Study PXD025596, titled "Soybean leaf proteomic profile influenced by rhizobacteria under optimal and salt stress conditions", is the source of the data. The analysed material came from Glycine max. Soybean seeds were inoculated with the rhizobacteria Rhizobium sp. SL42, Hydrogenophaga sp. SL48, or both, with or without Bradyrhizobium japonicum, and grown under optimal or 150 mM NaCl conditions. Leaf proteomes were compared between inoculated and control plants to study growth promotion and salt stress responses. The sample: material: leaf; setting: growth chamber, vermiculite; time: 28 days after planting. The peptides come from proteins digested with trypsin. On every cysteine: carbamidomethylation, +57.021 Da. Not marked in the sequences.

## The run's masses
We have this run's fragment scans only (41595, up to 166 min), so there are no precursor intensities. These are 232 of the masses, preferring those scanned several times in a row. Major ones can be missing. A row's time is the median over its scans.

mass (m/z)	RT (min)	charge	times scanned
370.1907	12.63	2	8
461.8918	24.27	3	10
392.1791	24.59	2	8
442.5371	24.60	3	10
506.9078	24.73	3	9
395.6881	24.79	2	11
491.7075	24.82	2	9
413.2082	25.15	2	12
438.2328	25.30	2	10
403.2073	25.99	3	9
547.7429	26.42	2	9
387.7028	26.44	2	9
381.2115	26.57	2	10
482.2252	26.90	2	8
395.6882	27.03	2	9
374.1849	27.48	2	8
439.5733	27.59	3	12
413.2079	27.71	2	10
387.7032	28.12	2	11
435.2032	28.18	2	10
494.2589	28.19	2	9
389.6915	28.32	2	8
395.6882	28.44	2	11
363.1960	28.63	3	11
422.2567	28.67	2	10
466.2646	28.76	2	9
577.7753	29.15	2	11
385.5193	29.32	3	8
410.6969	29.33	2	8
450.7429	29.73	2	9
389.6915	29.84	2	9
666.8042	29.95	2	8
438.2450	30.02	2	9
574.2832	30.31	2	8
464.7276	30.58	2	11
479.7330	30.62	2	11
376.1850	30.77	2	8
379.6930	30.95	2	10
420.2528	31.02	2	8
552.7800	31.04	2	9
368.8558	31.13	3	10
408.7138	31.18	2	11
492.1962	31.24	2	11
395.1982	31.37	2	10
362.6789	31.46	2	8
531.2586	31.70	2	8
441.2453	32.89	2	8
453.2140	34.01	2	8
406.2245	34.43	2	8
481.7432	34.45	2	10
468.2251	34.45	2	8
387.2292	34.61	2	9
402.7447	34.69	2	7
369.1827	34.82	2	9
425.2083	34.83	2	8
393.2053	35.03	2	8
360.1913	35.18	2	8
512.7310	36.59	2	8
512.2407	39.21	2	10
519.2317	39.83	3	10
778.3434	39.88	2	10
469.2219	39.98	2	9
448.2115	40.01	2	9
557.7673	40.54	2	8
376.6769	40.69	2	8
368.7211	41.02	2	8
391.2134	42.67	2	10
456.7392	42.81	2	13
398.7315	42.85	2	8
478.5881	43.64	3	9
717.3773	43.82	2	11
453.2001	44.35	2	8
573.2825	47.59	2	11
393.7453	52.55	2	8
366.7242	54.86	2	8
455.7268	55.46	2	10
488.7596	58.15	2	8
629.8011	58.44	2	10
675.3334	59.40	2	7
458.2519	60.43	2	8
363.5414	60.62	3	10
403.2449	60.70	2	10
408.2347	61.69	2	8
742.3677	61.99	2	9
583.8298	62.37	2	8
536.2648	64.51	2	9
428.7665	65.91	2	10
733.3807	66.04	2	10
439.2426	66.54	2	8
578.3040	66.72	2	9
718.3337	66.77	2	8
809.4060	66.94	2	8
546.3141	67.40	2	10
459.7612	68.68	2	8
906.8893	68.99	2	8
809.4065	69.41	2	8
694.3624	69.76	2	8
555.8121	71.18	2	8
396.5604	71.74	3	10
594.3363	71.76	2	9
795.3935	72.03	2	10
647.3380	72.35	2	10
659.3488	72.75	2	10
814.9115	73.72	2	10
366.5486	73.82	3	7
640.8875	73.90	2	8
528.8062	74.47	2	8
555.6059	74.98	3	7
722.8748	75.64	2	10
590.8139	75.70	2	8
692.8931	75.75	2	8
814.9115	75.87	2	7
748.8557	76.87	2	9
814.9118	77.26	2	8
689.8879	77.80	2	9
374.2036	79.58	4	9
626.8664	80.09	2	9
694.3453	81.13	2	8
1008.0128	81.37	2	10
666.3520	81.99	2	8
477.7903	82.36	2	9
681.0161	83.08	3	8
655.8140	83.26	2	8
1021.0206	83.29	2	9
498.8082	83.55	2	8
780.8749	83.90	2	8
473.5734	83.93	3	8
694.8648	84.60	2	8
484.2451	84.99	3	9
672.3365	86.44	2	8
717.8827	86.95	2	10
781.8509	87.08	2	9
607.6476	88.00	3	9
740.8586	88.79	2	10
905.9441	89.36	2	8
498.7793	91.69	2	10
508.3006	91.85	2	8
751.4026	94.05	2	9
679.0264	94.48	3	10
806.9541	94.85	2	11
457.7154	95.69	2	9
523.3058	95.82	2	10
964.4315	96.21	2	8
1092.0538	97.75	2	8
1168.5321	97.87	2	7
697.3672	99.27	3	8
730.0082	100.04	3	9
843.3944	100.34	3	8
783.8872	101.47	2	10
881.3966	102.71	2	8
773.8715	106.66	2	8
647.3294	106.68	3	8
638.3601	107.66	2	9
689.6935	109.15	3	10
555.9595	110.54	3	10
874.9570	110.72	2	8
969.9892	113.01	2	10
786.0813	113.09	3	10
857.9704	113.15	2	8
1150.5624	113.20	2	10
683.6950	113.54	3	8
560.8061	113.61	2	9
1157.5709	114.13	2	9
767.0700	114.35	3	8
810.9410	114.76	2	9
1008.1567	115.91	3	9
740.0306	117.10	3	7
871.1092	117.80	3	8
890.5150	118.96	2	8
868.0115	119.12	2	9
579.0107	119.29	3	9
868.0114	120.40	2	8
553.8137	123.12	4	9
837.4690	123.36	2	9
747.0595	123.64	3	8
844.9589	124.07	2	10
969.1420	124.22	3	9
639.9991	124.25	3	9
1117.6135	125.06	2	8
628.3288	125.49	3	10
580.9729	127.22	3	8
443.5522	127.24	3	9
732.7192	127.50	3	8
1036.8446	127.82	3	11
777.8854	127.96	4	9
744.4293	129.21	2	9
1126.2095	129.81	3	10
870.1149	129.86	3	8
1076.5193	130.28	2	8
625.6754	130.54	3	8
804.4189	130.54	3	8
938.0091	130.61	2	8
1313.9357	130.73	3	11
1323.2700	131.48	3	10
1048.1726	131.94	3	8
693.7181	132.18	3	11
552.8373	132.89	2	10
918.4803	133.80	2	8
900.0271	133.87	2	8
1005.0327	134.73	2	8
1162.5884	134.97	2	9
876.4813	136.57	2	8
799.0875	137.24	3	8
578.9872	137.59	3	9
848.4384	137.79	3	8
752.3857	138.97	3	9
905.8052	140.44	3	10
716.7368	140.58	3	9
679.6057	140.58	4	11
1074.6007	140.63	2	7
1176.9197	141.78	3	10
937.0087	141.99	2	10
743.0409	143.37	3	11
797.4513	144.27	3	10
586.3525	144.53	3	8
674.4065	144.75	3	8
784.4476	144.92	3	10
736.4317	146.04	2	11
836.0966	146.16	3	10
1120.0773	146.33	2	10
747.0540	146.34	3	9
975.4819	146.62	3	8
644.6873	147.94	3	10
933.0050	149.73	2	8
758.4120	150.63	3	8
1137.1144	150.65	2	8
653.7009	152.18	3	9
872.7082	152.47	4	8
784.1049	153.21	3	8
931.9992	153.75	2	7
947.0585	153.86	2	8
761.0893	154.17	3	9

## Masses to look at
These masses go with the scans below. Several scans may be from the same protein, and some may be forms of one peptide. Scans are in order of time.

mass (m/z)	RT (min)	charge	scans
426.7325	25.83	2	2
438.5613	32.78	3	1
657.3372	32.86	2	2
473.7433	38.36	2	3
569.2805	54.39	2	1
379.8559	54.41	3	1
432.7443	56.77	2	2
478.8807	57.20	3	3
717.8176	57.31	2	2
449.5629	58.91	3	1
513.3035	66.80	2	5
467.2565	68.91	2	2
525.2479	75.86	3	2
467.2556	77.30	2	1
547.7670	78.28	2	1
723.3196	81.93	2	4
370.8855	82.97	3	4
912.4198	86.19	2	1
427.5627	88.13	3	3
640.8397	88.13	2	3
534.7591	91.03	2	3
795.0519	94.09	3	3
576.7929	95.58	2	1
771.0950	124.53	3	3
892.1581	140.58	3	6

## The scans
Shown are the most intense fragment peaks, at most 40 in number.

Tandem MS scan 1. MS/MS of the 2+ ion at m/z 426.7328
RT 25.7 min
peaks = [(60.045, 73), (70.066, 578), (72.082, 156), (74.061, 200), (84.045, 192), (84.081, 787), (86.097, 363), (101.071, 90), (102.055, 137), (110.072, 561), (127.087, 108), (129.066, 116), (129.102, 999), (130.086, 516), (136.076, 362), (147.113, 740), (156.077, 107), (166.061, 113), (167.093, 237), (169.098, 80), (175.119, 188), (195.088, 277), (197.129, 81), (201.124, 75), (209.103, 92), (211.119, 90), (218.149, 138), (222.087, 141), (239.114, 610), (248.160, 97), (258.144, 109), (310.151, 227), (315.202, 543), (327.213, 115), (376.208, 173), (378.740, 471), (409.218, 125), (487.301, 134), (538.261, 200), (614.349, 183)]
Rank 1: THAVEPAK
Est. probability: 99%
Protein: NmrA-like domain-containing protein (C6TET4)
Explained peaks: 129.102 [y(1)-H2O], 84.081 [K-NH3 immonium], 147.113 [y(1)], 239.114 [b(2)], 70.066 [P immonium], 110.072 [H immonium], 315.202 [y(3)], 130.086 [y(1)-NH3], 310.151 [b(3)], 74.061 [a(1)], 538.261 [b(5)], 84.045 [E-H2O immonium], 614.349 [y(6)], 376.208 [y(7)^2], 72.082 [V immonium], 218.149 [y(2)], 102.055 [E immonium], 409.218 [b(4)], 209.103 [internal HA], 211.119 [a(2)], 169.098 [internal PA], 201.124 [y(2)-NH3]

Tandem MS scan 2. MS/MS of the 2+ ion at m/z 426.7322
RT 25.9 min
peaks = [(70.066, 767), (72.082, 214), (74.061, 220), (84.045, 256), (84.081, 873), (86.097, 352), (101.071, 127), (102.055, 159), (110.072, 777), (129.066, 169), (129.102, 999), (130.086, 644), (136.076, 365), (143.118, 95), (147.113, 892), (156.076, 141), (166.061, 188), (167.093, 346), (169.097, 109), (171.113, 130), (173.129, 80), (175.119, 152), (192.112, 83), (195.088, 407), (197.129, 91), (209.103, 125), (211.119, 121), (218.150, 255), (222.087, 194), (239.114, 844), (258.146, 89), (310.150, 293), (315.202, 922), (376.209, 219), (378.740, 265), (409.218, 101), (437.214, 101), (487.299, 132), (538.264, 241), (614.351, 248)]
Same precursor as scan 1 and at about the same time. Recurring here: that scan's b(3), b(4), b(5), y(1), y(2), y(3), y(6) and y(7)^2.
Rank 1: THAVEPAK
Est. probability: 99%
Protein: NmrA-like domain-containing protein (C6TET4)
Explained peaks: 129.102 [y(1)-H2O], 315.202 [y(3)], 147.113 [y(1)], 84.081 [K-NH3 immonium], 239.114 [b(2)], 110.072 [H immonium], 70.066 [P immonium], 130.086 [y(1)-NH3], 310.150 [b(3)], 84.045 [E-H2O immonium], 218.150 [y(2)], 614.351 [y(6)], 538.264 [b(5)], 74.061 [a(1)], 376.209 [y(7)^2], 72.082 [V immonium], 102.055 [E immonium], 171.113 [internal AV], 209.103 [internal HA], 211.119 [a(2)], 169.097 [internal PA], 409.218 [b(4)], 437.214 [internal HAVE], 143.118 [internal AV-CO]

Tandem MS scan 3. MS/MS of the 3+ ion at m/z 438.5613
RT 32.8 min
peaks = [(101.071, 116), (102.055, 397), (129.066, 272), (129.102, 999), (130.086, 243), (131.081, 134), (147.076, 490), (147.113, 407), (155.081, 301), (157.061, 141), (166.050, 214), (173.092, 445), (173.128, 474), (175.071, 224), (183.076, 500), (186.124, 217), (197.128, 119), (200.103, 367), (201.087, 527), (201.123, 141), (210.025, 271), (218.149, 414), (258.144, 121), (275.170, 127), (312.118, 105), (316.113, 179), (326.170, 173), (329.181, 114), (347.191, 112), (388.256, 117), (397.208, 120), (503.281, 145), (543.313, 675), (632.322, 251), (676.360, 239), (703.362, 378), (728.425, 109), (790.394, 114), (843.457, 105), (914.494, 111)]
Rank 1: AQAEADGKPVEAK
Est. probability: 99%
Protein: a variant or close relative of 60S ribosomal protein L7a (LOC100775472, I1LPL2)
Explained peaks: 129.102 [y(1)-H2O], 543.313 [y(5)], 183.076 [b(2)-NH3], 218.149 [y(2)], 147.113 [y(1)], 102.055 [E immonium], 200.103 [b(2)], 130.086 [y(1)-NH3], 316.113 [internal EAD], 326.170 [internal PVE], 201.123 [y(2)-NH3], 397.208 [internal PVEA], 101.071 [Q immonium], 329.181 [y(3)-H2O], 347.191 [y(3)], 914.494 [y(9)], 728.425 [y(7)], 843.457 [y(8)]
Apparently also in the isolation window: SSAEDLQK (2+), giving 175.071 [b(2)], 275.170 [y(2)], 388.256 [y(3)], 503.281 [y(4)], 632.322 [y(5)], 703.362 [y(6)], 790.394 [y(7)]

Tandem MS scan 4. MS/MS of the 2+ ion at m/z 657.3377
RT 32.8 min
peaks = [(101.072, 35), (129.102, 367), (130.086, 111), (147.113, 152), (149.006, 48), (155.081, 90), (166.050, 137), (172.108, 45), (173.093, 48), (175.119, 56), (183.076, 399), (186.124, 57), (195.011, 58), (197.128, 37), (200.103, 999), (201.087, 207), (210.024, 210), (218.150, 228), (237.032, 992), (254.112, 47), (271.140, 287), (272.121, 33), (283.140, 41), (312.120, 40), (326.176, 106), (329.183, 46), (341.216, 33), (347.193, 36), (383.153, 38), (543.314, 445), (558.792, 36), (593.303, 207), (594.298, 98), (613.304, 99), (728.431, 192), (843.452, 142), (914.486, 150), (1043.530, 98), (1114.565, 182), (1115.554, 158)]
Same neutral mass as scan 3, at another charge and at about the same time. Recurring here: scan 3's b(2), y(1), y(2), y(3), y(5), y(7), y(8) and y(9).
Rank 1: AQAEADGKPVEAK
Est. probability: 99%
Protein: a variant or close relative of 60S ribosomal protein L7a (LOC100775472, I1LPL2)
Explained peaks: 200.103 [b(2)], 543.314 [y(5)], 183.076 [b(2)-NH3], 129.102 [y(1)-H2O], 271.140 [b(3)], 218.150 [y(2)], 201.087 [internal AE], 728.431 [y(7)], 1114.565 [y(11)], 147.113 [y(1)], 914.486 [y(9)], 843.452 [y(8)], 130.086 [y(1)-NH3], 613.304 [y(12)-NH3^2], 1043.530 [y(10)], 186.124 [internal GK], 173.093 [internal AE-CO], 254.112 [b(3)-NH3], 329.183 [y(3)-H2O], 172.108 [a(2)], 383.153 [b(4)-NH3], 197.128 [internal PV], 347.193 [y(3)], 101.072 [Q immonium], 272.121 [internal AEA]

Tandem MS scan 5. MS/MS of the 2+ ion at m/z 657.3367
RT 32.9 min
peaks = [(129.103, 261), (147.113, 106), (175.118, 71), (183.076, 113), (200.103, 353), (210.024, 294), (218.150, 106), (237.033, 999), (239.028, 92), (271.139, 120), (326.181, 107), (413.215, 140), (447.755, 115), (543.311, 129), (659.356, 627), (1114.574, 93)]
The same precursor as scan 4 and at about the same time. The peaks in common include that scan's b(2), b(3), y(1), y(2), y(5) and y(11).
Rank 1: AQAEADGKPVEAK
Est. probability: 90%
Protein: a variant or close relative of 60S ribosomal protein L7a (LOC100775472, I1LPL2)
Explained peaks: 200.103 [b(2)], 129.103 [y(1)-H2O], 543.311 [y(5)], 271.139 [b(3)], 183.076 [b(2)-NH3], 147.113 [y(1)], 218.150 [y(2)], 1114.574 [y(11)]

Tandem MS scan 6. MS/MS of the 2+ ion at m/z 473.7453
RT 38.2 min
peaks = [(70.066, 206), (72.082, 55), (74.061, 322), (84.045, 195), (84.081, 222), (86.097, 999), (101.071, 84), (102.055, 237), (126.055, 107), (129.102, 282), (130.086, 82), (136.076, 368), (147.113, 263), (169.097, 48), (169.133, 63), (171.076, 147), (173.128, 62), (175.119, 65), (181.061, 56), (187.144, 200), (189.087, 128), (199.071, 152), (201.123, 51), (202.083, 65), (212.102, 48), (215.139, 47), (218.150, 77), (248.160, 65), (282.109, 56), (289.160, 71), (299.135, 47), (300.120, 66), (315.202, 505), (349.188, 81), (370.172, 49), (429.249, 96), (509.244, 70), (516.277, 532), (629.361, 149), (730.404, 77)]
Rank 1: ESTLSNPAK
Est. probability: 99%
Protein: NmrA-like domain-containing protein (C6TET4)
Explained peaks: 86.097 [L/I immonium], 516.277 [y(5)], 315.202 [y(3)], 74.061 [T immonium], 129.102 [y(1)-H2O], 147.113 [y(1)], 102.055 [a(1)], 84.081 [K-NH3 immonium], 70.066 [P immonium], 187.144 [internal TL-CO], 84.045 [E-H2O immonium], 199.071 [b(2)-H2O], 629.361 [y(6)], 189.087 [a(2)], 429.249 [y(4)], 130.086 [y(1)-NH3], 218.150 [y(2)], 730.404 [y(7)], 300.120 [b(3)-H2O], 202.083 [internal SN], 201.123 [y(2)-NH3], 370.172 [internal SNPA], 169.097 [internal PA], 212.102 [internal NP], 299.135 [internal SNP], 215.139 [internal TL]

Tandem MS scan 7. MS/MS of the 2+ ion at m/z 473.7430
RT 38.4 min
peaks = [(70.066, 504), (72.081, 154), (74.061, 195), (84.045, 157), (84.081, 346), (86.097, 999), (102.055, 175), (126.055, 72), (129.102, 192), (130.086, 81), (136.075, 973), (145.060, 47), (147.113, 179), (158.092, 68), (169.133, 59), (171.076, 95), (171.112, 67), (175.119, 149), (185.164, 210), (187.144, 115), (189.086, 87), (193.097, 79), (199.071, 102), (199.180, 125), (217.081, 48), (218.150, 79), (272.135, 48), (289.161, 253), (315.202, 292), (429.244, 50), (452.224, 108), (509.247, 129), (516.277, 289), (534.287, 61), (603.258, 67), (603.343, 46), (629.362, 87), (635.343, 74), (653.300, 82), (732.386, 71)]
The same precursor as scan 6 and at about the same time. Recurring here: scan 6's y(1), y(2), y(3), y(4), y(5) and y(6).
Rank 1: ESTLSNPAK
Est. probability: 90%
Protein: NmrA-like domain-containing protein (C6TET4)
Explained peaks: 86.097 [L/I immonium], 70.066 [P immonium], 84.081 [K-NH3 immonium], 315.202 [y(3)], 516.277 [y(5)], 74.061 [T immonium], 129.102 [y(1)-H2O], 147.113 [y(1)], 102.055 [a(1)], 84.045 [E-H2O immonium], 199.071 [b(2)-H2O], 629.362 [y(6)], 189.086 [a(2)], 130.086 [y(1)-NH3], 218.150 [y(2)], 429.244 [y(4)], 217.081 [b(2)]
Apparently also in the isolation window: KEESEYGSGYGGR (3+), giving 175.119 [y(1)], 289.161 [y(3)], 452.224 [y(4)], 509.247 [y(5)], 603.258 [b(5)], 653.300 [y(7)]

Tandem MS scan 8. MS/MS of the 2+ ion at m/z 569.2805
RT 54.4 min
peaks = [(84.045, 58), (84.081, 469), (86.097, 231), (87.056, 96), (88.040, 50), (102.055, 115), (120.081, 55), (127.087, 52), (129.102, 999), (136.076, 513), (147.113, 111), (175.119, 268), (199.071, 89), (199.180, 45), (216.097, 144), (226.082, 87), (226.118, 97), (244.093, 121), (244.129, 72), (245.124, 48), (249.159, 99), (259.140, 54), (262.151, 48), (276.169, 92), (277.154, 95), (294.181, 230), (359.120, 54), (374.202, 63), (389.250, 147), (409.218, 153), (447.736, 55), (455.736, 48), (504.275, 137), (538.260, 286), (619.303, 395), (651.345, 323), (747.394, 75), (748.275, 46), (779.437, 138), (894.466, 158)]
Rank 1: NEDKLEFSR
Est. probability: 99%
Protein: 60S ribosomal protein L7a (LOC100775472, I1LPL2)
Explained peaks: 84.081 [K-NH3 immonium], 651.345 [y(5)], 538.260 [y(4)], 175.119 [y(1)], 86.097 [L/I immonium], 894.466 [y(7)], 409.218 [y(3)], 216.097 [a(2)], 779.437 [y(6)], 244.093 [b(2)], 102.055 [E immonium], 87.056 [a(1)], 226.082 [b(2)-H2O], 84.045 [E-H2O immonium], 120.081 [F immonium], 447.736 [y(7)^2], 359.120 [b(3)], 88.040 [D immonium], 262.151 [y(2)], 245.124 [y(2)-NH3]

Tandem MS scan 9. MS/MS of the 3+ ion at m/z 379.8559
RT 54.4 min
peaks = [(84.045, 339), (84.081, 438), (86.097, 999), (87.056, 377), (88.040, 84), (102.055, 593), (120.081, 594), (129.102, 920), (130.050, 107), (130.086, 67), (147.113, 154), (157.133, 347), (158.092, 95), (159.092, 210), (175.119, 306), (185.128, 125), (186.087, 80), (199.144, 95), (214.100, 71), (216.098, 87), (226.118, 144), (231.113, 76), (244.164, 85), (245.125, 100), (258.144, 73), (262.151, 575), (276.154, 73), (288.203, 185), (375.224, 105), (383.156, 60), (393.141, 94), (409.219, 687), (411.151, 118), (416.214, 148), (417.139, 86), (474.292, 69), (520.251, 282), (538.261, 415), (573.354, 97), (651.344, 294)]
Same neutral mass as scan 8, in a different charge state and at about the same time. The peaks in common include that scan's y(1), y(2), y(3), y(4) and y(5).
Rank 1: NEDKLEFSR
Est. probability: 99%
Protein: 60S ribosomal protein L7a (LOC100775472, I1LPL2)
Explained peaks: 86.097 [L/I immonium], 409.219 [y(3)], 120.081 [F immonium], 102.055 [E immonium], 262.151 [y(2)], 84.081 [K-NH3 immonium], 538.261 [y(4)], 87.056 [a(1)], 84.045 [E-H2O immonium], 175.119 [y(1)], 651.344 [y(5)], 520.251 [y(4)-H2O], 245.125 [y(2)-NH3], 158.092 [y(1)-NH3], 216.098 [a(2)], 88.040 [D immonium]

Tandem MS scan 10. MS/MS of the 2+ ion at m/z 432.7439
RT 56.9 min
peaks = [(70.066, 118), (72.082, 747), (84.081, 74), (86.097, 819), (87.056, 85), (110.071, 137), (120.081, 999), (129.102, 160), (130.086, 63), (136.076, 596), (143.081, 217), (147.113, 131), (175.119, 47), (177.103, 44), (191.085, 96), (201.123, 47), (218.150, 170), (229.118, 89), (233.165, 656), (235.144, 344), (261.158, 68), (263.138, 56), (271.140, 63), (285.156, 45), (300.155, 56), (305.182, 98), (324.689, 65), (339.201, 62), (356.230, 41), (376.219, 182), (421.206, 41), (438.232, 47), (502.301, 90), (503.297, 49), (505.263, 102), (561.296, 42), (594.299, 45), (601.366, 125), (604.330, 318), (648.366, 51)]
Rank 1: FIVEASAK
Est. probability: 99%
Protein: NmrA-like domain-containing protein (C6TET4)
Explained peaks: 120.081 [F immonium], 86.097 [L/I immonium], 72.082 [V immonium], 233.165 [a(2)], 604.330 [y(6)], 376.219 [y(4)], 218.150 [y(2)], 129.102 [y(1)-H2O], 147.113 [y(1)], 505.263 [y(5)], 305.182 [y(3)], 229.118 [internal VE], 84.081 [K-NH3 immonium], 261.158 [b(2)], 130.086 [y(1)-NH3], 300.155 [internal VEA], 201.123 [y(2)-NH3]

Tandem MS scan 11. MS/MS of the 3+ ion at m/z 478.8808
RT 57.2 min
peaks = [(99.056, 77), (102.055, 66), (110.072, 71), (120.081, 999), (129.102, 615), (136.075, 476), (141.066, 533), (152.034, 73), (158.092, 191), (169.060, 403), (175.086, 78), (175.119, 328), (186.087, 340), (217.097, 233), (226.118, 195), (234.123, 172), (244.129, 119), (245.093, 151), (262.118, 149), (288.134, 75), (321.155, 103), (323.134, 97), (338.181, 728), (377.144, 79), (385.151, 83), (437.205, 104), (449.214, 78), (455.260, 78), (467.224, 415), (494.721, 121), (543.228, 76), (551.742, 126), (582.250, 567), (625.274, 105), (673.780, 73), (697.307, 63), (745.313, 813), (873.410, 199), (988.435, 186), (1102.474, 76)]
Rank 1: ANFNDKYDEYR
Est. probability: 99%
Protein: 60S ribosomal protein L7a (LOC100775472, I1LPL2)
Explained peaks: 120.081 [F immonium], 745.313 [y(5)], 338.181 [y(2)], 582.250 [y(4)], 136.075 [Y immonium], 467.224 [y(3)], 169.060 [b(2)-NH3], 186.087 [b(2)], 175.119 [y(1)], 873.410 [y(6)], 158.092 [a(2)], 988.435 [y(7)], 234.123 [internal NF-CO], 262.118 [internal NF], 551.742 [y(8)^2], 494.721 [y(7)^2], 244.129 [internal DK], 625.274 [y(9)^2], 437.205 [y(6)^2], 321.155 [y(2)-NH3], 377.144 [internal FND], 449.214 [y(3)-H2O], 543.228 [y(8)-NH3^2], 1102.474 [y(8)], 673.780 [y(10)-NH3^2], 102.055 [E immonium]

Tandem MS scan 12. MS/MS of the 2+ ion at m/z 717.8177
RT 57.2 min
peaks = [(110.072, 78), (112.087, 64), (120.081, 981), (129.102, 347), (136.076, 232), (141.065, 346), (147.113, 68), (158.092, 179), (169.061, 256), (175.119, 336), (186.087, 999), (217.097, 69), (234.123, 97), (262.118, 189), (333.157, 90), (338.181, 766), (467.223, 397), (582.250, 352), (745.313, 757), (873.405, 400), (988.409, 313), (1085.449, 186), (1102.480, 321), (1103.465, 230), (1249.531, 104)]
Same neutral mass as scan 11, in a different charge state and at about the same time. Recurring here: that scan's b(2), y(1), y(2), y(3), y(4), y(5), y(6) and y(8).
Rank 1: ANFNDKYDEYR
Est. probability: 99%
Protein: 60S ribosomal protein L7a (LOC100775472, I1LPL2)
Explained peaks: 186.087 [b(2)], 120.081 [F immonium], 338.181 [y(2)], 745.313 [y(5)], 873.405 [y(6)], 467.223 [y(3)], 582.250 [y(4)], 175.119 [y(1)], 1102.480 [y(8)], 169.061 [b(2)-NH3], 136.076 [Y immonium], 262.118 [internal NF], 1085.449 [y(8)-NH3], 158.092 [a(2)], 234.123 [internal NF-CO], 333.157 [b(3)], 112.087 [R-NH3 immonium]

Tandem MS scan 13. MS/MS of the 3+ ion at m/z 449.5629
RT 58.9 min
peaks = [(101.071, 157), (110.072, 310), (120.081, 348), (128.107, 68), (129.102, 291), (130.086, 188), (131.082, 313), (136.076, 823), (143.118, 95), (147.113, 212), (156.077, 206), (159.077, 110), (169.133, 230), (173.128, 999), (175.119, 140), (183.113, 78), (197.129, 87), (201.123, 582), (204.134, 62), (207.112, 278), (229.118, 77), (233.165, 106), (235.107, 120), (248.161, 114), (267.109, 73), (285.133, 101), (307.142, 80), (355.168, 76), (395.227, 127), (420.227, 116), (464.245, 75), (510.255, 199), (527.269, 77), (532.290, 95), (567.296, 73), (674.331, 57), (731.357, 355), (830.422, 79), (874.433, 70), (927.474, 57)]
Rank 1: SISANDQVHFTK
Est. probability: 99%
Protein: Signal peptidase complex subunit 2 (GLYMA_02G254500, I1JI59)
Explained peaks: 173.128 [a(2)], 201.123 [b(2)], 120.081 [F immonium], 131.082 [internal SA-CO], 110.072 [H immonium], 129.102 [y(1)-H2O], 147.113 [y(1)], 130.086 [y(1)-NH3], 101.071 [Q immonium], 395.227 [y(3)], 248.161 [y(2)], 159.077 [internal SA], 285.133 [internal HF], 532.290 [y(4)], 183.113 [b(2)-H2O], 874.433 [y(7)]

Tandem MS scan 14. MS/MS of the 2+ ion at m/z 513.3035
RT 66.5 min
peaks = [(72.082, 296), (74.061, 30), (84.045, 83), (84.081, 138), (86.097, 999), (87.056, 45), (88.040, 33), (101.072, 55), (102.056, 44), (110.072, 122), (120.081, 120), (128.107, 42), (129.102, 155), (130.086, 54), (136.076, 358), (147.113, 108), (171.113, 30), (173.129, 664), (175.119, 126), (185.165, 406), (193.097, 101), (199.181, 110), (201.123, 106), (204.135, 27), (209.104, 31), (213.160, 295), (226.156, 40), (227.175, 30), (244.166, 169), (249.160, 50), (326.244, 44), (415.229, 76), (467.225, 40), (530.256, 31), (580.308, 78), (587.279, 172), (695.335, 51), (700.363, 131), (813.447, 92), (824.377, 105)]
Rank 1: VIILGDGNPK
Est. probability: 99%
Protein: NmrA-like domain-containing protein (C6TET4)
Explained peaks: 86.097 [L/I immonium], 185.165 [a(2)], 72.082 [V immonium], 213.160 [b(2)], 587.279 [y(6)], 244.166 [y(2)], 129.102 [y(1)-H2O], 84.081 [K-NH3 immonium], 700.363 [y(7)], 199.181 [internal II-CO], 147.113 [y(1)], 813.447 [y(8)], 415.229 [y(4)], 130.086 [y(1)-NH3], 87.056 [N immonium], 326.244 [b(3)], 226.156 [y(2)-H2O], 88.040 [D immonium], 530.256 [y(5)], 171.113 [internal LG], 227.175 [internal II]
Apparently also in the isolation window: SIEDIYER (2+), giving 175.119 [y(1)], 201.123 [b(2)], 467.225 [y(3)], 580.308 [y(4)], 695.335 [y(5)], 824.377 [y(6)]

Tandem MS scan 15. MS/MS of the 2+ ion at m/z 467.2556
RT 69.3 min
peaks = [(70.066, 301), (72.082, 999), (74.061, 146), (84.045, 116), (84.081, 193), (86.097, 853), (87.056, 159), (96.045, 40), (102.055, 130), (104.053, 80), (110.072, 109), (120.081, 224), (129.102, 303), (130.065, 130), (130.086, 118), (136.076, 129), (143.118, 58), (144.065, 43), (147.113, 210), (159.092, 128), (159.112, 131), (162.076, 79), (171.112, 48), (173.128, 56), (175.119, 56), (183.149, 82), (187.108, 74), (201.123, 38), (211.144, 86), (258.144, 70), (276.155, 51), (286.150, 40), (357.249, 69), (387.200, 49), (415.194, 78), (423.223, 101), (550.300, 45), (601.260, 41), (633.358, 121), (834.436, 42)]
Rank 1: VSNPLFEK
Est. probability: 99%
Protein: 60S ribosomal protein L7a (LOC100775472, I1LPL2)
Explained peaks: 72.082 [V immonium], 86.097 [L/I immonium], 129.102 [y(1)-H2O], 70.066 [P immonium], 120.081 [F immonium], 147.113 [y(1)], 84.081 [K-NH3 immonium], 87.056 [N immonium], 159.112 [a(2)], 102.055 [E immonium], 633.358 [y(5)], 130.086 [y(1)-NH3], 84.045 [E-H2O immonium], 423.223 [y(3)], 211.144 [internal PL], 183.149 [internal PL-CO], 187.108 [b(2)], 258.144 [y(2)-H2O], 276.155 [y(2)], 834.436 [y(7)]

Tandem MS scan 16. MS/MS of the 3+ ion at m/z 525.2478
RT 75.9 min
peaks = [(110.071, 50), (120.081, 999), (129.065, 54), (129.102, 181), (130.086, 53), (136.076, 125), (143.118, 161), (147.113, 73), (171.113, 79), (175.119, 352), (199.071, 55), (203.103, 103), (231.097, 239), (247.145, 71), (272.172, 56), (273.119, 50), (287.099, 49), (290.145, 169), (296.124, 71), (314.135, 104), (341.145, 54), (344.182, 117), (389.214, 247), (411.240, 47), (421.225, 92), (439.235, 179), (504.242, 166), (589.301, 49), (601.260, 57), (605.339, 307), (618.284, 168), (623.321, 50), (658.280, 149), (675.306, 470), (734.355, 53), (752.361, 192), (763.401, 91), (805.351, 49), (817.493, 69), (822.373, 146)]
Rank 1: KFYPSEFGNDVDR
Est. probability: 99%
Protein: NmrA-like domain-containing protein (C6TET4)
Explained peaks: 120.081 [F immonium], 675.306 [y(6)], 175.119 [y(1)], 389.214 [y(3)], 752.361 [b(6)], 439.235 [b(3)], 290.145 [y(2)], 618.284 [y(5)], 504.242 [y(4)], 658.280 [y(6)-NH3], 822.373 [y(7)], 136.076 [Y immonium], 314.135 [internal PSE], 421.225 [b(3)-H2O], 296.124 [internal PSE-H2O], 601.260 [y(5)-NH3], 734.355 [b(6)-H2O], 623.321 [b(5)], 273.119 [y(2)-NH3], 805.351 [y(7)-NH3], 287.099 [internal GND], 411.240 [a(3)]

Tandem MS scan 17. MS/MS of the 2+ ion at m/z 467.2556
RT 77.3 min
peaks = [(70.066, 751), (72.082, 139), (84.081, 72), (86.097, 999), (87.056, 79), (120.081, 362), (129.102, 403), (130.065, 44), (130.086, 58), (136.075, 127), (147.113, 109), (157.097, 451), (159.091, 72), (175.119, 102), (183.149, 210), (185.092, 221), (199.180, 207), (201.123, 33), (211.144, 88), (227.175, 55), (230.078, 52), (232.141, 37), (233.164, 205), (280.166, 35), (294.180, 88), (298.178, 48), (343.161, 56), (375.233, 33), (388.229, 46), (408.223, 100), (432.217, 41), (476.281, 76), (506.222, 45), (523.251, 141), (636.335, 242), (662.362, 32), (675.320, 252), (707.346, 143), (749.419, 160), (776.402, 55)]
Rank 1: SPLIDNFK
Est. probability: 99%
Protein: NmrA-like domain-containing protein (C6TET4)
Explained peaks: 86.097 [L/I immonium], 70.066 [P immonium], 157.097 [a(2)], 129.102 [y(1)-H2O], 120.081 [F immonium], 636.335 [y(5)], 185.092 [b(2)], 183.149 [internal PL-CO], 199.180 [internal LI-CO], 749.419 [y(6)], 523.251 [y(4)], 147.113 [y(1)], 408.223 [y(3)], 211.144 [internal PL], 294.180 [y(2)], 87.056 [N immonium], 84.081 [K-NH3 immonium], 130.086 [y(1)-NH3], 343.161 [internal IDN], 227.175 [internal LI], 230.078 [internal DN], 298.178 [b(3)], 506.222 [y(4)-NH3], 280.166 [b(3)-H2O]

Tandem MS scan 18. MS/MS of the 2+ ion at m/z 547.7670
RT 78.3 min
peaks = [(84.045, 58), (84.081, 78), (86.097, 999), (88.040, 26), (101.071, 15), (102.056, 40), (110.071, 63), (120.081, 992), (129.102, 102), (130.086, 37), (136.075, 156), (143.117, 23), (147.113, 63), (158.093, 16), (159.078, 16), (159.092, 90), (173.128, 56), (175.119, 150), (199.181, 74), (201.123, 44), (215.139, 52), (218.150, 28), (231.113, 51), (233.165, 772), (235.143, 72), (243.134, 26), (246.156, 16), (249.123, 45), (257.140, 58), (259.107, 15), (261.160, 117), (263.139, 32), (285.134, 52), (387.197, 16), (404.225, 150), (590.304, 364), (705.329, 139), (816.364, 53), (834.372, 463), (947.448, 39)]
Rank 1: FIEDWGTAR
Est. probability: 99%
Protein: Uncharacterized protein (GLYMA_07G130200, I1KJW4)
Explained peaks: 86.097 [L/I immonium], 120.081 [F immonium], 233.165 [a(2)], 834.372 [y(7)], 590.304 [y(5)], 175.119 [y(1)], 404.225 [y(4)], 705.329 [y(6)], 261.160 [b(2)], 159.092 [W immonium], 84.045 [E-H2O immonium], 816.364 [y(7)-H2O], 215.139 [internal IE-CO], 102.056 [E immonium], 243.134 [internal IE], 88.040 [D immonium], 387.197 [y(4)-NH3], 158.093 [y(1)-NH3], 159.078 [internal GT], 246.156 [y(2)]

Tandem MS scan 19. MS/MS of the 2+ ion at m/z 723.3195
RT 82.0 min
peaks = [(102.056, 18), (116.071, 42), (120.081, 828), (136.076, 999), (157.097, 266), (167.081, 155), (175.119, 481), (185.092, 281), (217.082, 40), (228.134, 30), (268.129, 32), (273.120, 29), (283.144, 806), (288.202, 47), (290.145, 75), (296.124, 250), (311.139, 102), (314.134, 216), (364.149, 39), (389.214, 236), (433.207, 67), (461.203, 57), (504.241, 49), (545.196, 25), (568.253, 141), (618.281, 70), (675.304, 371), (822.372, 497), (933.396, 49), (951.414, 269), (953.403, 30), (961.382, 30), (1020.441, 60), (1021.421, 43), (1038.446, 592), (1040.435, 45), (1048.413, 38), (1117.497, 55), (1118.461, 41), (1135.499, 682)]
Against scan 16, this peptide measures about 128.10 Da lighter. Recurring here: that scan's y(1), y(2), y(3), y(4), y(5), y(6) and y(7). Shifted by that mass: that scan's b(3) to 311.139 (b(2) here).
Rank 1: FYPSEFGNDVDR
Est. probability: 99%
Protein: NmrA-like domain-containing protein (C6TET4)
Explained peaks: 136.076 [Y immonium], 120.081 [F immonium], 283.144 [a(2)], 1135.499 [y(10)], 1038.446 [y(9)], 822.372 [y(7)], 175.119 [y(1)], 675.304 [y(6)], 185.092 [internal PS], 951.414 [y(8)], 157.097 [internal PS-CO], 296.124 [internal PSE-H2O], 389.214 [y(3)], 314.134 [internal PSE], 167.081 [internal PS-H2O], 568.253 [y(10)^2], 311.139 [b(2)], 290.145 [y(2)], 618.281 [y(5)], 1020.441 [y(9)-H2O], 461.203 [internal PSEF], 1117.497 [y(10)-H2O], 933.396 [y(8)-H2O], 504.241 [y(4)], 1021.421 [y(9)-NH3], 217.082 [internal SE], 364.149 [internal SEF], 273.120 [y(2)-NH3], 102.056 [E immonium]

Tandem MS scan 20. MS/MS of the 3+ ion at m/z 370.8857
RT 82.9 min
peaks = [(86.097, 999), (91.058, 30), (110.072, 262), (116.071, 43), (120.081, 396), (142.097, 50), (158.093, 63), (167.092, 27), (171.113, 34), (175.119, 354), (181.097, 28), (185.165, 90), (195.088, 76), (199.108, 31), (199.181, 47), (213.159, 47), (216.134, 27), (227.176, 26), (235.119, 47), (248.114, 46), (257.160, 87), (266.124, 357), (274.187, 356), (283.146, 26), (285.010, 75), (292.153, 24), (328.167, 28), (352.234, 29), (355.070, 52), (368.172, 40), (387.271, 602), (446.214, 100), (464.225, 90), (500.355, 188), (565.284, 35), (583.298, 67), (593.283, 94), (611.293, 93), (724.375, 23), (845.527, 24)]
Rank 1: AGHPTFLLVR
Est. probability: 99%
Protein: NmrA-like domain-containing protein (C6TET4)
Explained peaks: 86.097 [L/I immonium], 387.271 [y(3)], 120.081 [F immonium], 266.124 [b(3)], 274.187 [y(2)], 175.119 [y(1)], 110.072 [H immonium], 500.355 [y(4)], 446.214 [b(5)-H2O], 593.283 [b(6)-H2O], 611.293 [b(6)], 464.225 [b(5)], 185.165 [internal LV-CO], 257.160 [y(2)-NH3], 195.088 [internal GH], 583.298 [a(6)], 158.093 [y(1)-NH3], 235.119 [internal HP], 199.181 [internal LL-CO], 213.159 [internal LV], 248.114 [b(3)-H2O], 171.113 [internal PT-CO], 199.108 [internal PT], 181.097 [internal PT-H2O], 167.092 [internal GH-CO], 227.176 [internal LL], 845.527 [y(7)], 724.375 [b(7)]

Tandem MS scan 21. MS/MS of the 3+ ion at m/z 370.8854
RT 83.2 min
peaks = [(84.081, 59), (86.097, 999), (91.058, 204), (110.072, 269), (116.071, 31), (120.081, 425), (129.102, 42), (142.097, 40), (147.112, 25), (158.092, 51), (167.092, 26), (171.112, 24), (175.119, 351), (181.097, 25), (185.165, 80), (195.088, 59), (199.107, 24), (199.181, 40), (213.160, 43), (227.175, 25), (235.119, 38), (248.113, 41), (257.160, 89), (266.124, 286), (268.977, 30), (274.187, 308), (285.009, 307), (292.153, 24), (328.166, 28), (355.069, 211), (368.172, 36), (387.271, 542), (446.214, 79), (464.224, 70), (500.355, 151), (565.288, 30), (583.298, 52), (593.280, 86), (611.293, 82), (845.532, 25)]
The same precursor as scan 20 and at about the same time. Recurring here: that scan's b(3), b(5), b(6), y(1), y(2), y(3) and y(4).
Rank 1: AGHPTFLLVR
Est. probability: 99%
Protein: NmrA-like domain-containing protein (C6TET4)
Explained peaks: 86.097 [L/I immonium], 387.271 [y(3)], 120.081 [F immonium], 175.119 [y(1)], 274.187 [y(2)], 266.124 [b(3)], 110.072 [H immonium], 500.355 [y(4)], 257.160 [y(2)-NH3], 593.280 [b(6)-H2O], 611.293 [b(6)], 185.165 [internal LV-CO], 446.214 [b(5)-H2O], 464.224 [b(5)], 195.088 [internal GH], 583.298 [a(6)], 158.092 [y(1)-NH3], 213.160 [internal LV], 248.113 [b(3)-H2O], 199.181 [internal LL-CO], 235.119 [internal HP], 167.092 [internal GH-CO], 181.097 [internal PT-H2O], 227.175 [internal LL], 199.107 [internal PT], 171.112 [internal PT-CO]

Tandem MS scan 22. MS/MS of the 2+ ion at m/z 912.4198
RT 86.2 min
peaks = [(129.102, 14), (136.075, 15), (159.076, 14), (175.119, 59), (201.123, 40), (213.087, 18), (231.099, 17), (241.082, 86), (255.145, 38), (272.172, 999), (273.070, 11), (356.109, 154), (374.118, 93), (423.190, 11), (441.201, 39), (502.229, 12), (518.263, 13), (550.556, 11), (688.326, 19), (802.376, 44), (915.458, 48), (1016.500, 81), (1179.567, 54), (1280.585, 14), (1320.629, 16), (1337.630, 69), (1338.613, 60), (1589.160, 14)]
Rank 1: EEDIGTYTINSVDDPR
Est. probability: 99%
Protein: NmrA-like domain-containing protein (C6TET4)
Explained peaks: 272.172 [y(2)], 356.109 [b(3)-H2O], 374.118 [b(3)], 241.082 [b(2)-H2O], 1016.500 [y(9)], 1337.630 [y(12)], 175.119 [y(1)], 1179.567 [y(10)], 915.458 [y(8)], 802.376 [y(7)], 255.145 [y(2)-NH3], 688.326 [y(6)], 213.087 [internal DP], 231.099 [a(2)], 136.075 [Y immonium], 159.076 [internal GT], 502.229 [y(4)], 423.190 [internal GTYT]

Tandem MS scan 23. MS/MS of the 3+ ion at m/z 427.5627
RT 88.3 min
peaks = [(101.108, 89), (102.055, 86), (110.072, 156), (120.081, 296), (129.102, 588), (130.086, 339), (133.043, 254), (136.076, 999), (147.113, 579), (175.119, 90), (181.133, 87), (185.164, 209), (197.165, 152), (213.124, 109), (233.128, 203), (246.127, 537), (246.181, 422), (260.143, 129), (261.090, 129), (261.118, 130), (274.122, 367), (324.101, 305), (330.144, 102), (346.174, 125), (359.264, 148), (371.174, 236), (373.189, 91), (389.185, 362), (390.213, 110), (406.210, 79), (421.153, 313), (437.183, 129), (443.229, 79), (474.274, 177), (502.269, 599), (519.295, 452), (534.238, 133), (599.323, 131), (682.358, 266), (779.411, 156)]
Rank 1: KMEIPYCIVK
Est. probability: 99%
Protein: 60S ribosomal protein L7a (LOC100775472, I1LPL2)
Explained peaks: 136.076 [Y immonium], 502.269 [b(4)], 129.102 [y(1)-H2O], 147.113 [y(1)], 246.127 [internal CI-CO], 519.295 [y(4)], 246.181 [y(2)], 274.122 [internal CI], 389.185 [b(3)], 130.086 [y(1)-NH3], 421.153 [internal PYC], 324.101 [internal YC], 682.358 [y(5)], 133.043 [C(cam) immonium], 371.174 [b(3)-H2O], 474.274 [a(4)], 779.411 [y(6)], 359.264 [y(3)], 534.238 [internal IPYC], 599.323 [b(5)], 437.183 [internal YCI], 260.143 [b(2)], 261.090 [internal ME], 390.213 [y(6)^2], 373.189 [internal CIV], 101.108 [a(1)], 102.055 [E immonium]

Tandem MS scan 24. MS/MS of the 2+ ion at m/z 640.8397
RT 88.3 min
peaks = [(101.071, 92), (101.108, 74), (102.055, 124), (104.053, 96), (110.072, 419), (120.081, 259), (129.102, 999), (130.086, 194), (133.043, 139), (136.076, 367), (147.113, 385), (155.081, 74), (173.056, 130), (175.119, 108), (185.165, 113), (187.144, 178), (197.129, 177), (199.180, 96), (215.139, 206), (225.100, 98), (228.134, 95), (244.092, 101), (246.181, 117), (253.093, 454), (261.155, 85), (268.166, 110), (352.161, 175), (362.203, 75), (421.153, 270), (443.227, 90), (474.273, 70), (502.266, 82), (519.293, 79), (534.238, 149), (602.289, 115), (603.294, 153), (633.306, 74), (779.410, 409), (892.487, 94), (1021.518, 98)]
Same neutral mass as scan 23, at another charge and at about the same time. The peaks in common include scan 23's b(4), y(1), y(2), y(4) and y(6).
Rank 1: KMEIPYCIVK
Est. probability: 99%
Protein: 60S ribosomal protein L7a (LOC100775472, I1LPL2)
Explained peaks: 129.102 [y(1)-H2O], 779.410 [y(6)], 147.113 [y(1)], 136.076 [Y immonium], 421.153 [internal PYC], 130.086 [y(1)-NH3], 534.238 [internal IPYC], 133.043 [C(cam) immonium], 102.055 [E immonium], 246.181 [y(2)], 104.053 [M immonium], 892.487 [y(7)], 502.266 [b(4)], 519.293 [y(4)], 101.108 [a(1)], 633.306 [internal PYCIV], 474.273 [a(4)]

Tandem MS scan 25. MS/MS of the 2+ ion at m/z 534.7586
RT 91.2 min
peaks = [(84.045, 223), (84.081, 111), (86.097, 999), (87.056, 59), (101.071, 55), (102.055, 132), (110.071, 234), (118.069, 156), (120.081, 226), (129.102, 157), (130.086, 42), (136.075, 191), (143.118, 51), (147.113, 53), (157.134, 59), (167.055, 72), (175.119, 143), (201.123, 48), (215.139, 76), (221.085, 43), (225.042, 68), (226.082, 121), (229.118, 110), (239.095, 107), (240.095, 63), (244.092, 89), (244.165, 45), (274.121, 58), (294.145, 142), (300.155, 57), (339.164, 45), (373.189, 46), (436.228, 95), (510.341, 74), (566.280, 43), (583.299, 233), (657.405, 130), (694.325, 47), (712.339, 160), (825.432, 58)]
Rank 1: ENLEFNFR
Est. probability: 99%
Protein: Uncharacterized protein (GLYMA_07G130200, I1KJW4)
Explained peaks: 86.097 [L/I immonium], 583.299 [y(4)], 120.081 [F immonium], 84.045 [E-H2O immonium], 712.339 [y(5)], 175.119 [y(1)], 102.055 [a(1)], 226.082 [b(2)-H2O], 436.228 [y(3)], 244.092 [b(2)], 87.056 [N immonium], 825.432 [y(6)], 694.325 [y(5)-H2O], 339.164 [b(3)-H2O]

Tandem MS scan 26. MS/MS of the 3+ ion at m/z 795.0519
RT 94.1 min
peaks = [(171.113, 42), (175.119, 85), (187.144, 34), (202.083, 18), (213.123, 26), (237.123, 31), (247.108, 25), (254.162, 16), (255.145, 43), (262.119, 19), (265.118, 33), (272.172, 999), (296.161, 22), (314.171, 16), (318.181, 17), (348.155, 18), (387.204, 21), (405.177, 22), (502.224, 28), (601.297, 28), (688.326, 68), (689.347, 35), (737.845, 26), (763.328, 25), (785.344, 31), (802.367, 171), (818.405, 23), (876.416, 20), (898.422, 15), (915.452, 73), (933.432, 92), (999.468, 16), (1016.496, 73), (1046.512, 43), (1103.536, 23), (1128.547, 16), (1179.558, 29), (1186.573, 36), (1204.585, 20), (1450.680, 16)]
Relative to scan 22, this peptide measures about 559.31 Da heavier. Shared peaks include scan 22's y(1), y(2), y(4), y(6), y(7), y(8), y(9) and y(10). Moved by the same mass: that scan's b(3) to 933.432 (b(8) here).
Rank 1: AVFNKEEDIGTYTINSVDDPR
Est. probability: 99%
Protein: NmrA-like domain-containing protein (C6TET4)
Explained peaks: 272.172 [y(2)], 802.367 [y(7)], 933.432 [b(8)], 175.119 [y(1)], 915.452 [y(8)], 1016.496 [y(9)], 688.326 [y(6)], 255.145 [y(2)-NH3], 1046.512 [b(9)], 171.113 [b(2)], 1186.573 [b(11)-H2O], 265.118 [internal TY], 237.123 [internal TY-CO], 785.344 [y(7)-NH3], 1179.558 [y(10)], 601.297 [y(5)], 502.224 [y(4)], 247.108 [internal TY-H2O], 818.405 [b(7)], 1103.536 [b(10)], 1204.585 [b(11)], 262.119 [internal FN], 202.083 [internal NS], 318.181 [b(3)], 254.162 [y(2)-H2O], 999.468 [y(9)-NH3], 1450.680 [b(13)-H2O], 898.422 [y(8)-NH3]

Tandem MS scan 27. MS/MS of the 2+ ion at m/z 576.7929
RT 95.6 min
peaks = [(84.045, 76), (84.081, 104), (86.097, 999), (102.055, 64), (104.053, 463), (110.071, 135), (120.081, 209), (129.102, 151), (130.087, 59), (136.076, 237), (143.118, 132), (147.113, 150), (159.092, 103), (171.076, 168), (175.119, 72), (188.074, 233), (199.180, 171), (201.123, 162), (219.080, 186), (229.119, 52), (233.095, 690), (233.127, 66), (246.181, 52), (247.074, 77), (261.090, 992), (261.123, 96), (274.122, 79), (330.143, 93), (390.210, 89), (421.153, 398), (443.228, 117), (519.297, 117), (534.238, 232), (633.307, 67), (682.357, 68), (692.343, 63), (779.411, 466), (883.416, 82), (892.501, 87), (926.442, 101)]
Relative to scan 24, the neutral mass is about 128.09 Da lighter. Recurring here: that scan's y(1), y(2), y(4), y(6) and y(7).
Rank 1: MEIPYCIVK
Est. probability: 99%
Protein: 60S ribosomal protein L7a (LOC100775472, I1LPL2)
Explained peaks: 86.097 [L/I immonium], 261.090 [b(2)], 233.095 [a(2)], 779.411 [y(6)], 104.053 [M immonium], 421.153 [internal PYC], 136.076 [Y immonium], 534.238 [internal IPYC], 129.102 [y(1)-H2O], 147.113 [y(1)], 519.297 [y(4)], 84.081 [K-NH3 immonium], 261.123 [internal PY], 390.210 [y(6)^2], 892.501 [y(7)], 274.122 [internal CI], 84.045 [E-H2O immonium], 682.357 [y(5)], 633.307 [internal PYCIV], 233.127 [internal PY-CO], 102.055 [E immonium], 130.087 [y(1)-NH3], 246.181 [y(2)]

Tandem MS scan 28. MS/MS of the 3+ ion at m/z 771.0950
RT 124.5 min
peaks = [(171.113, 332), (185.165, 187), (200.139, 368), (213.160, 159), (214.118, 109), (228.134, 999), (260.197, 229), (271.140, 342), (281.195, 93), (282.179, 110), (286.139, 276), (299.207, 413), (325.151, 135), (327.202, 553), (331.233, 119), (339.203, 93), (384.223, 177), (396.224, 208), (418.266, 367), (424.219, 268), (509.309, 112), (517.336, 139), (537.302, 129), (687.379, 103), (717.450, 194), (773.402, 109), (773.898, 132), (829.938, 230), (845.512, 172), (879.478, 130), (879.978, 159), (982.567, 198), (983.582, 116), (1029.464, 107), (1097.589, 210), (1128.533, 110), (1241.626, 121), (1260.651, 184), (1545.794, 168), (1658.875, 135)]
Rank 1: GLGVNLVLGDLYDHQSLVSAIK
Est. probability: 99%
Protein: NmrA-like domain-containing protein (C6TET4)
Explained peaks: 228.134 [b(3)], 327.202 [b(4)], 299.207 [a(4)], 200.139 [a(3)], 418.266 [y(4)], 271.140 [internal GVN], 171.113 [b(2)], 286.139 [internal LGD], 424.219 [b(5)-NH3], 829.938 [y(15)^2], 260.197 [y(2)], 1097.589 [y(10)], 982.567 [y(9)], 717.450 [y(7)], 185.165 [internal LV-CO], 1260.651 [y(11)], 384.223 [internal LGVN], 845.512 [y(8)], 1545.794 [y(14)], 213.160 [internal LV], 879.978 [y(16)^2 M+1], 517.336 [y(5)], 1658.875 [y(15)], 773.898 [y(14)^2 M+1], 879.478 [y(16)^2], 537.302 [b(6)-NH3], 331.233 [y(3)], 773.402 [y(14)^2], 214.118 [internal VN], 687.379 [y(12)^2]

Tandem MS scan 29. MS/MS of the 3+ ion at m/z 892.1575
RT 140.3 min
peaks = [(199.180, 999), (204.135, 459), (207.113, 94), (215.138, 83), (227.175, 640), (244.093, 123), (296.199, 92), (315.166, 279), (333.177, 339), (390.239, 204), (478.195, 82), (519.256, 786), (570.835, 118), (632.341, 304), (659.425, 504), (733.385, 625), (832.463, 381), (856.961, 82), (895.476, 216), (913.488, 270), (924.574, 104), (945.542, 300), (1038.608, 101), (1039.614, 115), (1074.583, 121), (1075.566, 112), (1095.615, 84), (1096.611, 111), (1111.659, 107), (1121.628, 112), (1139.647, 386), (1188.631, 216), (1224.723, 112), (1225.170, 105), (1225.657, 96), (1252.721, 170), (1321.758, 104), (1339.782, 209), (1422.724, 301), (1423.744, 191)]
Rank 1: ILYIRPPANTLSFNELVTLWEGK
Est. probability: 99%
Protein: NmrA-like domain-containing protein (C6TET4)
Explained peaks: 199.180 [a(2)], 519.256 [y(4)], 227.175 [b(2)], 733.385 [y(6)], 659.425 [b(5)], 204.135 [y(2)], 1139.647 [b(10)], 832.463 [y(7)], 333.177 [y(3)], 632.341 [y(5)], 1422.724 [y(12)], 945.542 [y(8)], 315.166 [y(3)-H2O], 913.488 [b(16)-NH3^2], 1188.631 [y(10)], 1339.782 [b(12)], 390.239 [b(3)], 244.093 [internal NE], 1074.583 [y(9)], 1039.614 [b(9) M+1], 1111.659 [a(10)], 1321.758 [b(12)-H2O], 924.574 [b(8)], 1038.608 [b(9)], 215.138 [internal TL], 856.961 [b(15)-NH3^2], 478.195 [internal SFNE]

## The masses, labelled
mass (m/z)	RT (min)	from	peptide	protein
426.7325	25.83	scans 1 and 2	THAVEPAK	NmrA-like domain-containing protein (C6TET4)
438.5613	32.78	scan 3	AQAEADGKPVEAK	a variant or close relative of 60S ribosomal protein L7a (I1LPL2)
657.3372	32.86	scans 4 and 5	AQAEADGKPVEAK	a variant or close relative of 60S ribosomal protein L7a (I1LPL2)
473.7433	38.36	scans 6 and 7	ESTLSNPAK	NmrA-like domain-containing protein (C6TET4)
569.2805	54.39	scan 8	NEDKLEFSR	60S ribosomal protein L7a (I1LPL2)
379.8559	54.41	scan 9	NEDKLEFSR	60S ribosomal protein L7a (I1LPL2)
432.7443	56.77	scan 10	FIVEASAK	NmrA-like domain-containing protein (C6TET4)
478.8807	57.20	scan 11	ANFNDKYDEYR	60S ribosomal protein L7a (I1LPL2)
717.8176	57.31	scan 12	ANFNDKYDEYR	60S ribosomal protein L7a (I1LPL2)
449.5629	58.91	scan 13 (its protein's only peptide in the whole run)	SISANDQVHFTK	Signal peptidase complex subunit 2 (I1JI59) (rests on one peptide)
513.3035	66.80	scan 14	VIILGDGNPK	NmrA-like domain-containing protein (C6TET4)
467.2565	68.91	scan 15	VSNPLFEK	60S ribosomal protein L7a (I1LPL2)
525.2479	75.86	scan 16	KFYPSEFGNDVDR	NmrA-like domain-containing protein (C6TET4)
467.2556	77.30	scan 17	SPLIDNFK	NmrA-like domain-containing protein (C6TET4)
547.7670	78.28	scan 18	FIEDWGTAR	Uncharacterized protein (I1KJW4)
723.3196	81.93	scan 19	FYPSEFGNDVDR	NmrA-like domain-containing protein (C6TET4)
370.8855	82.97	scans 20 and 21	AGHPTFLLVR	NmrA-like domain-containing protein (C6TET4)
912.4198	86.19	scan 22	EEDIGTYTINSVDDPR	NmrA-like domain-containing protein (C6TET4)
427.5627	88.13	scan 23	KMEIPYCIVK	60S ribosomal protein L7a (I1LPL2)
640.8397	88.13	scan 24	KMEIPYCIVK	60S ribosomal protein L7a (I1LPL2)
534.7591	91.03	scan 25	ENLEFNFR	Uncharacterized protein (I1KJW4)
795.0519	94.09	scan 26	AVFNKEEDIGTYTINSVDDPR	NmrA-like domain-containing protein (C6TET4)
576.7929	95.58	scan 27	MEIPYCIVK	60S ribosomal protein L7a (I1LPL2)
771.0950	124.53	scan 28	GLGVNLVLGDLYDHQSLVSAIK	NmrA-like domain-containing protein (C6TET4)
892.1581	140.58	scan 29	ILYIRPPANTLSFNELVTLWEGK	NmrA-like domain-containing protein (C6TET4)

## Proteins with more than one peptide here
- Scans 1, 2, 6, 7, 10, 14, 16, 17, 19, 20, 21, 22, 26, 28 and 29: 12 peptides of NmrA-like domain-containing protein (C6TET4). These scans cover residues 21-77, 109-129, 178-208 and 213-235 of its 310 residues.
- Scans 3, 4, 5, 8, 9, 11, 12, 15, 23, 24 and 27: 6 peptides of 60S ribosomal protein L7a (LOC100775472, I1LPL2) or of its close relatives.
- Scans 18 and 25: 2 peptides of Uncharacterized protein (GLYMA_07G130200, I1KJW4). These scans cover residues 12-28 of its 75 residues.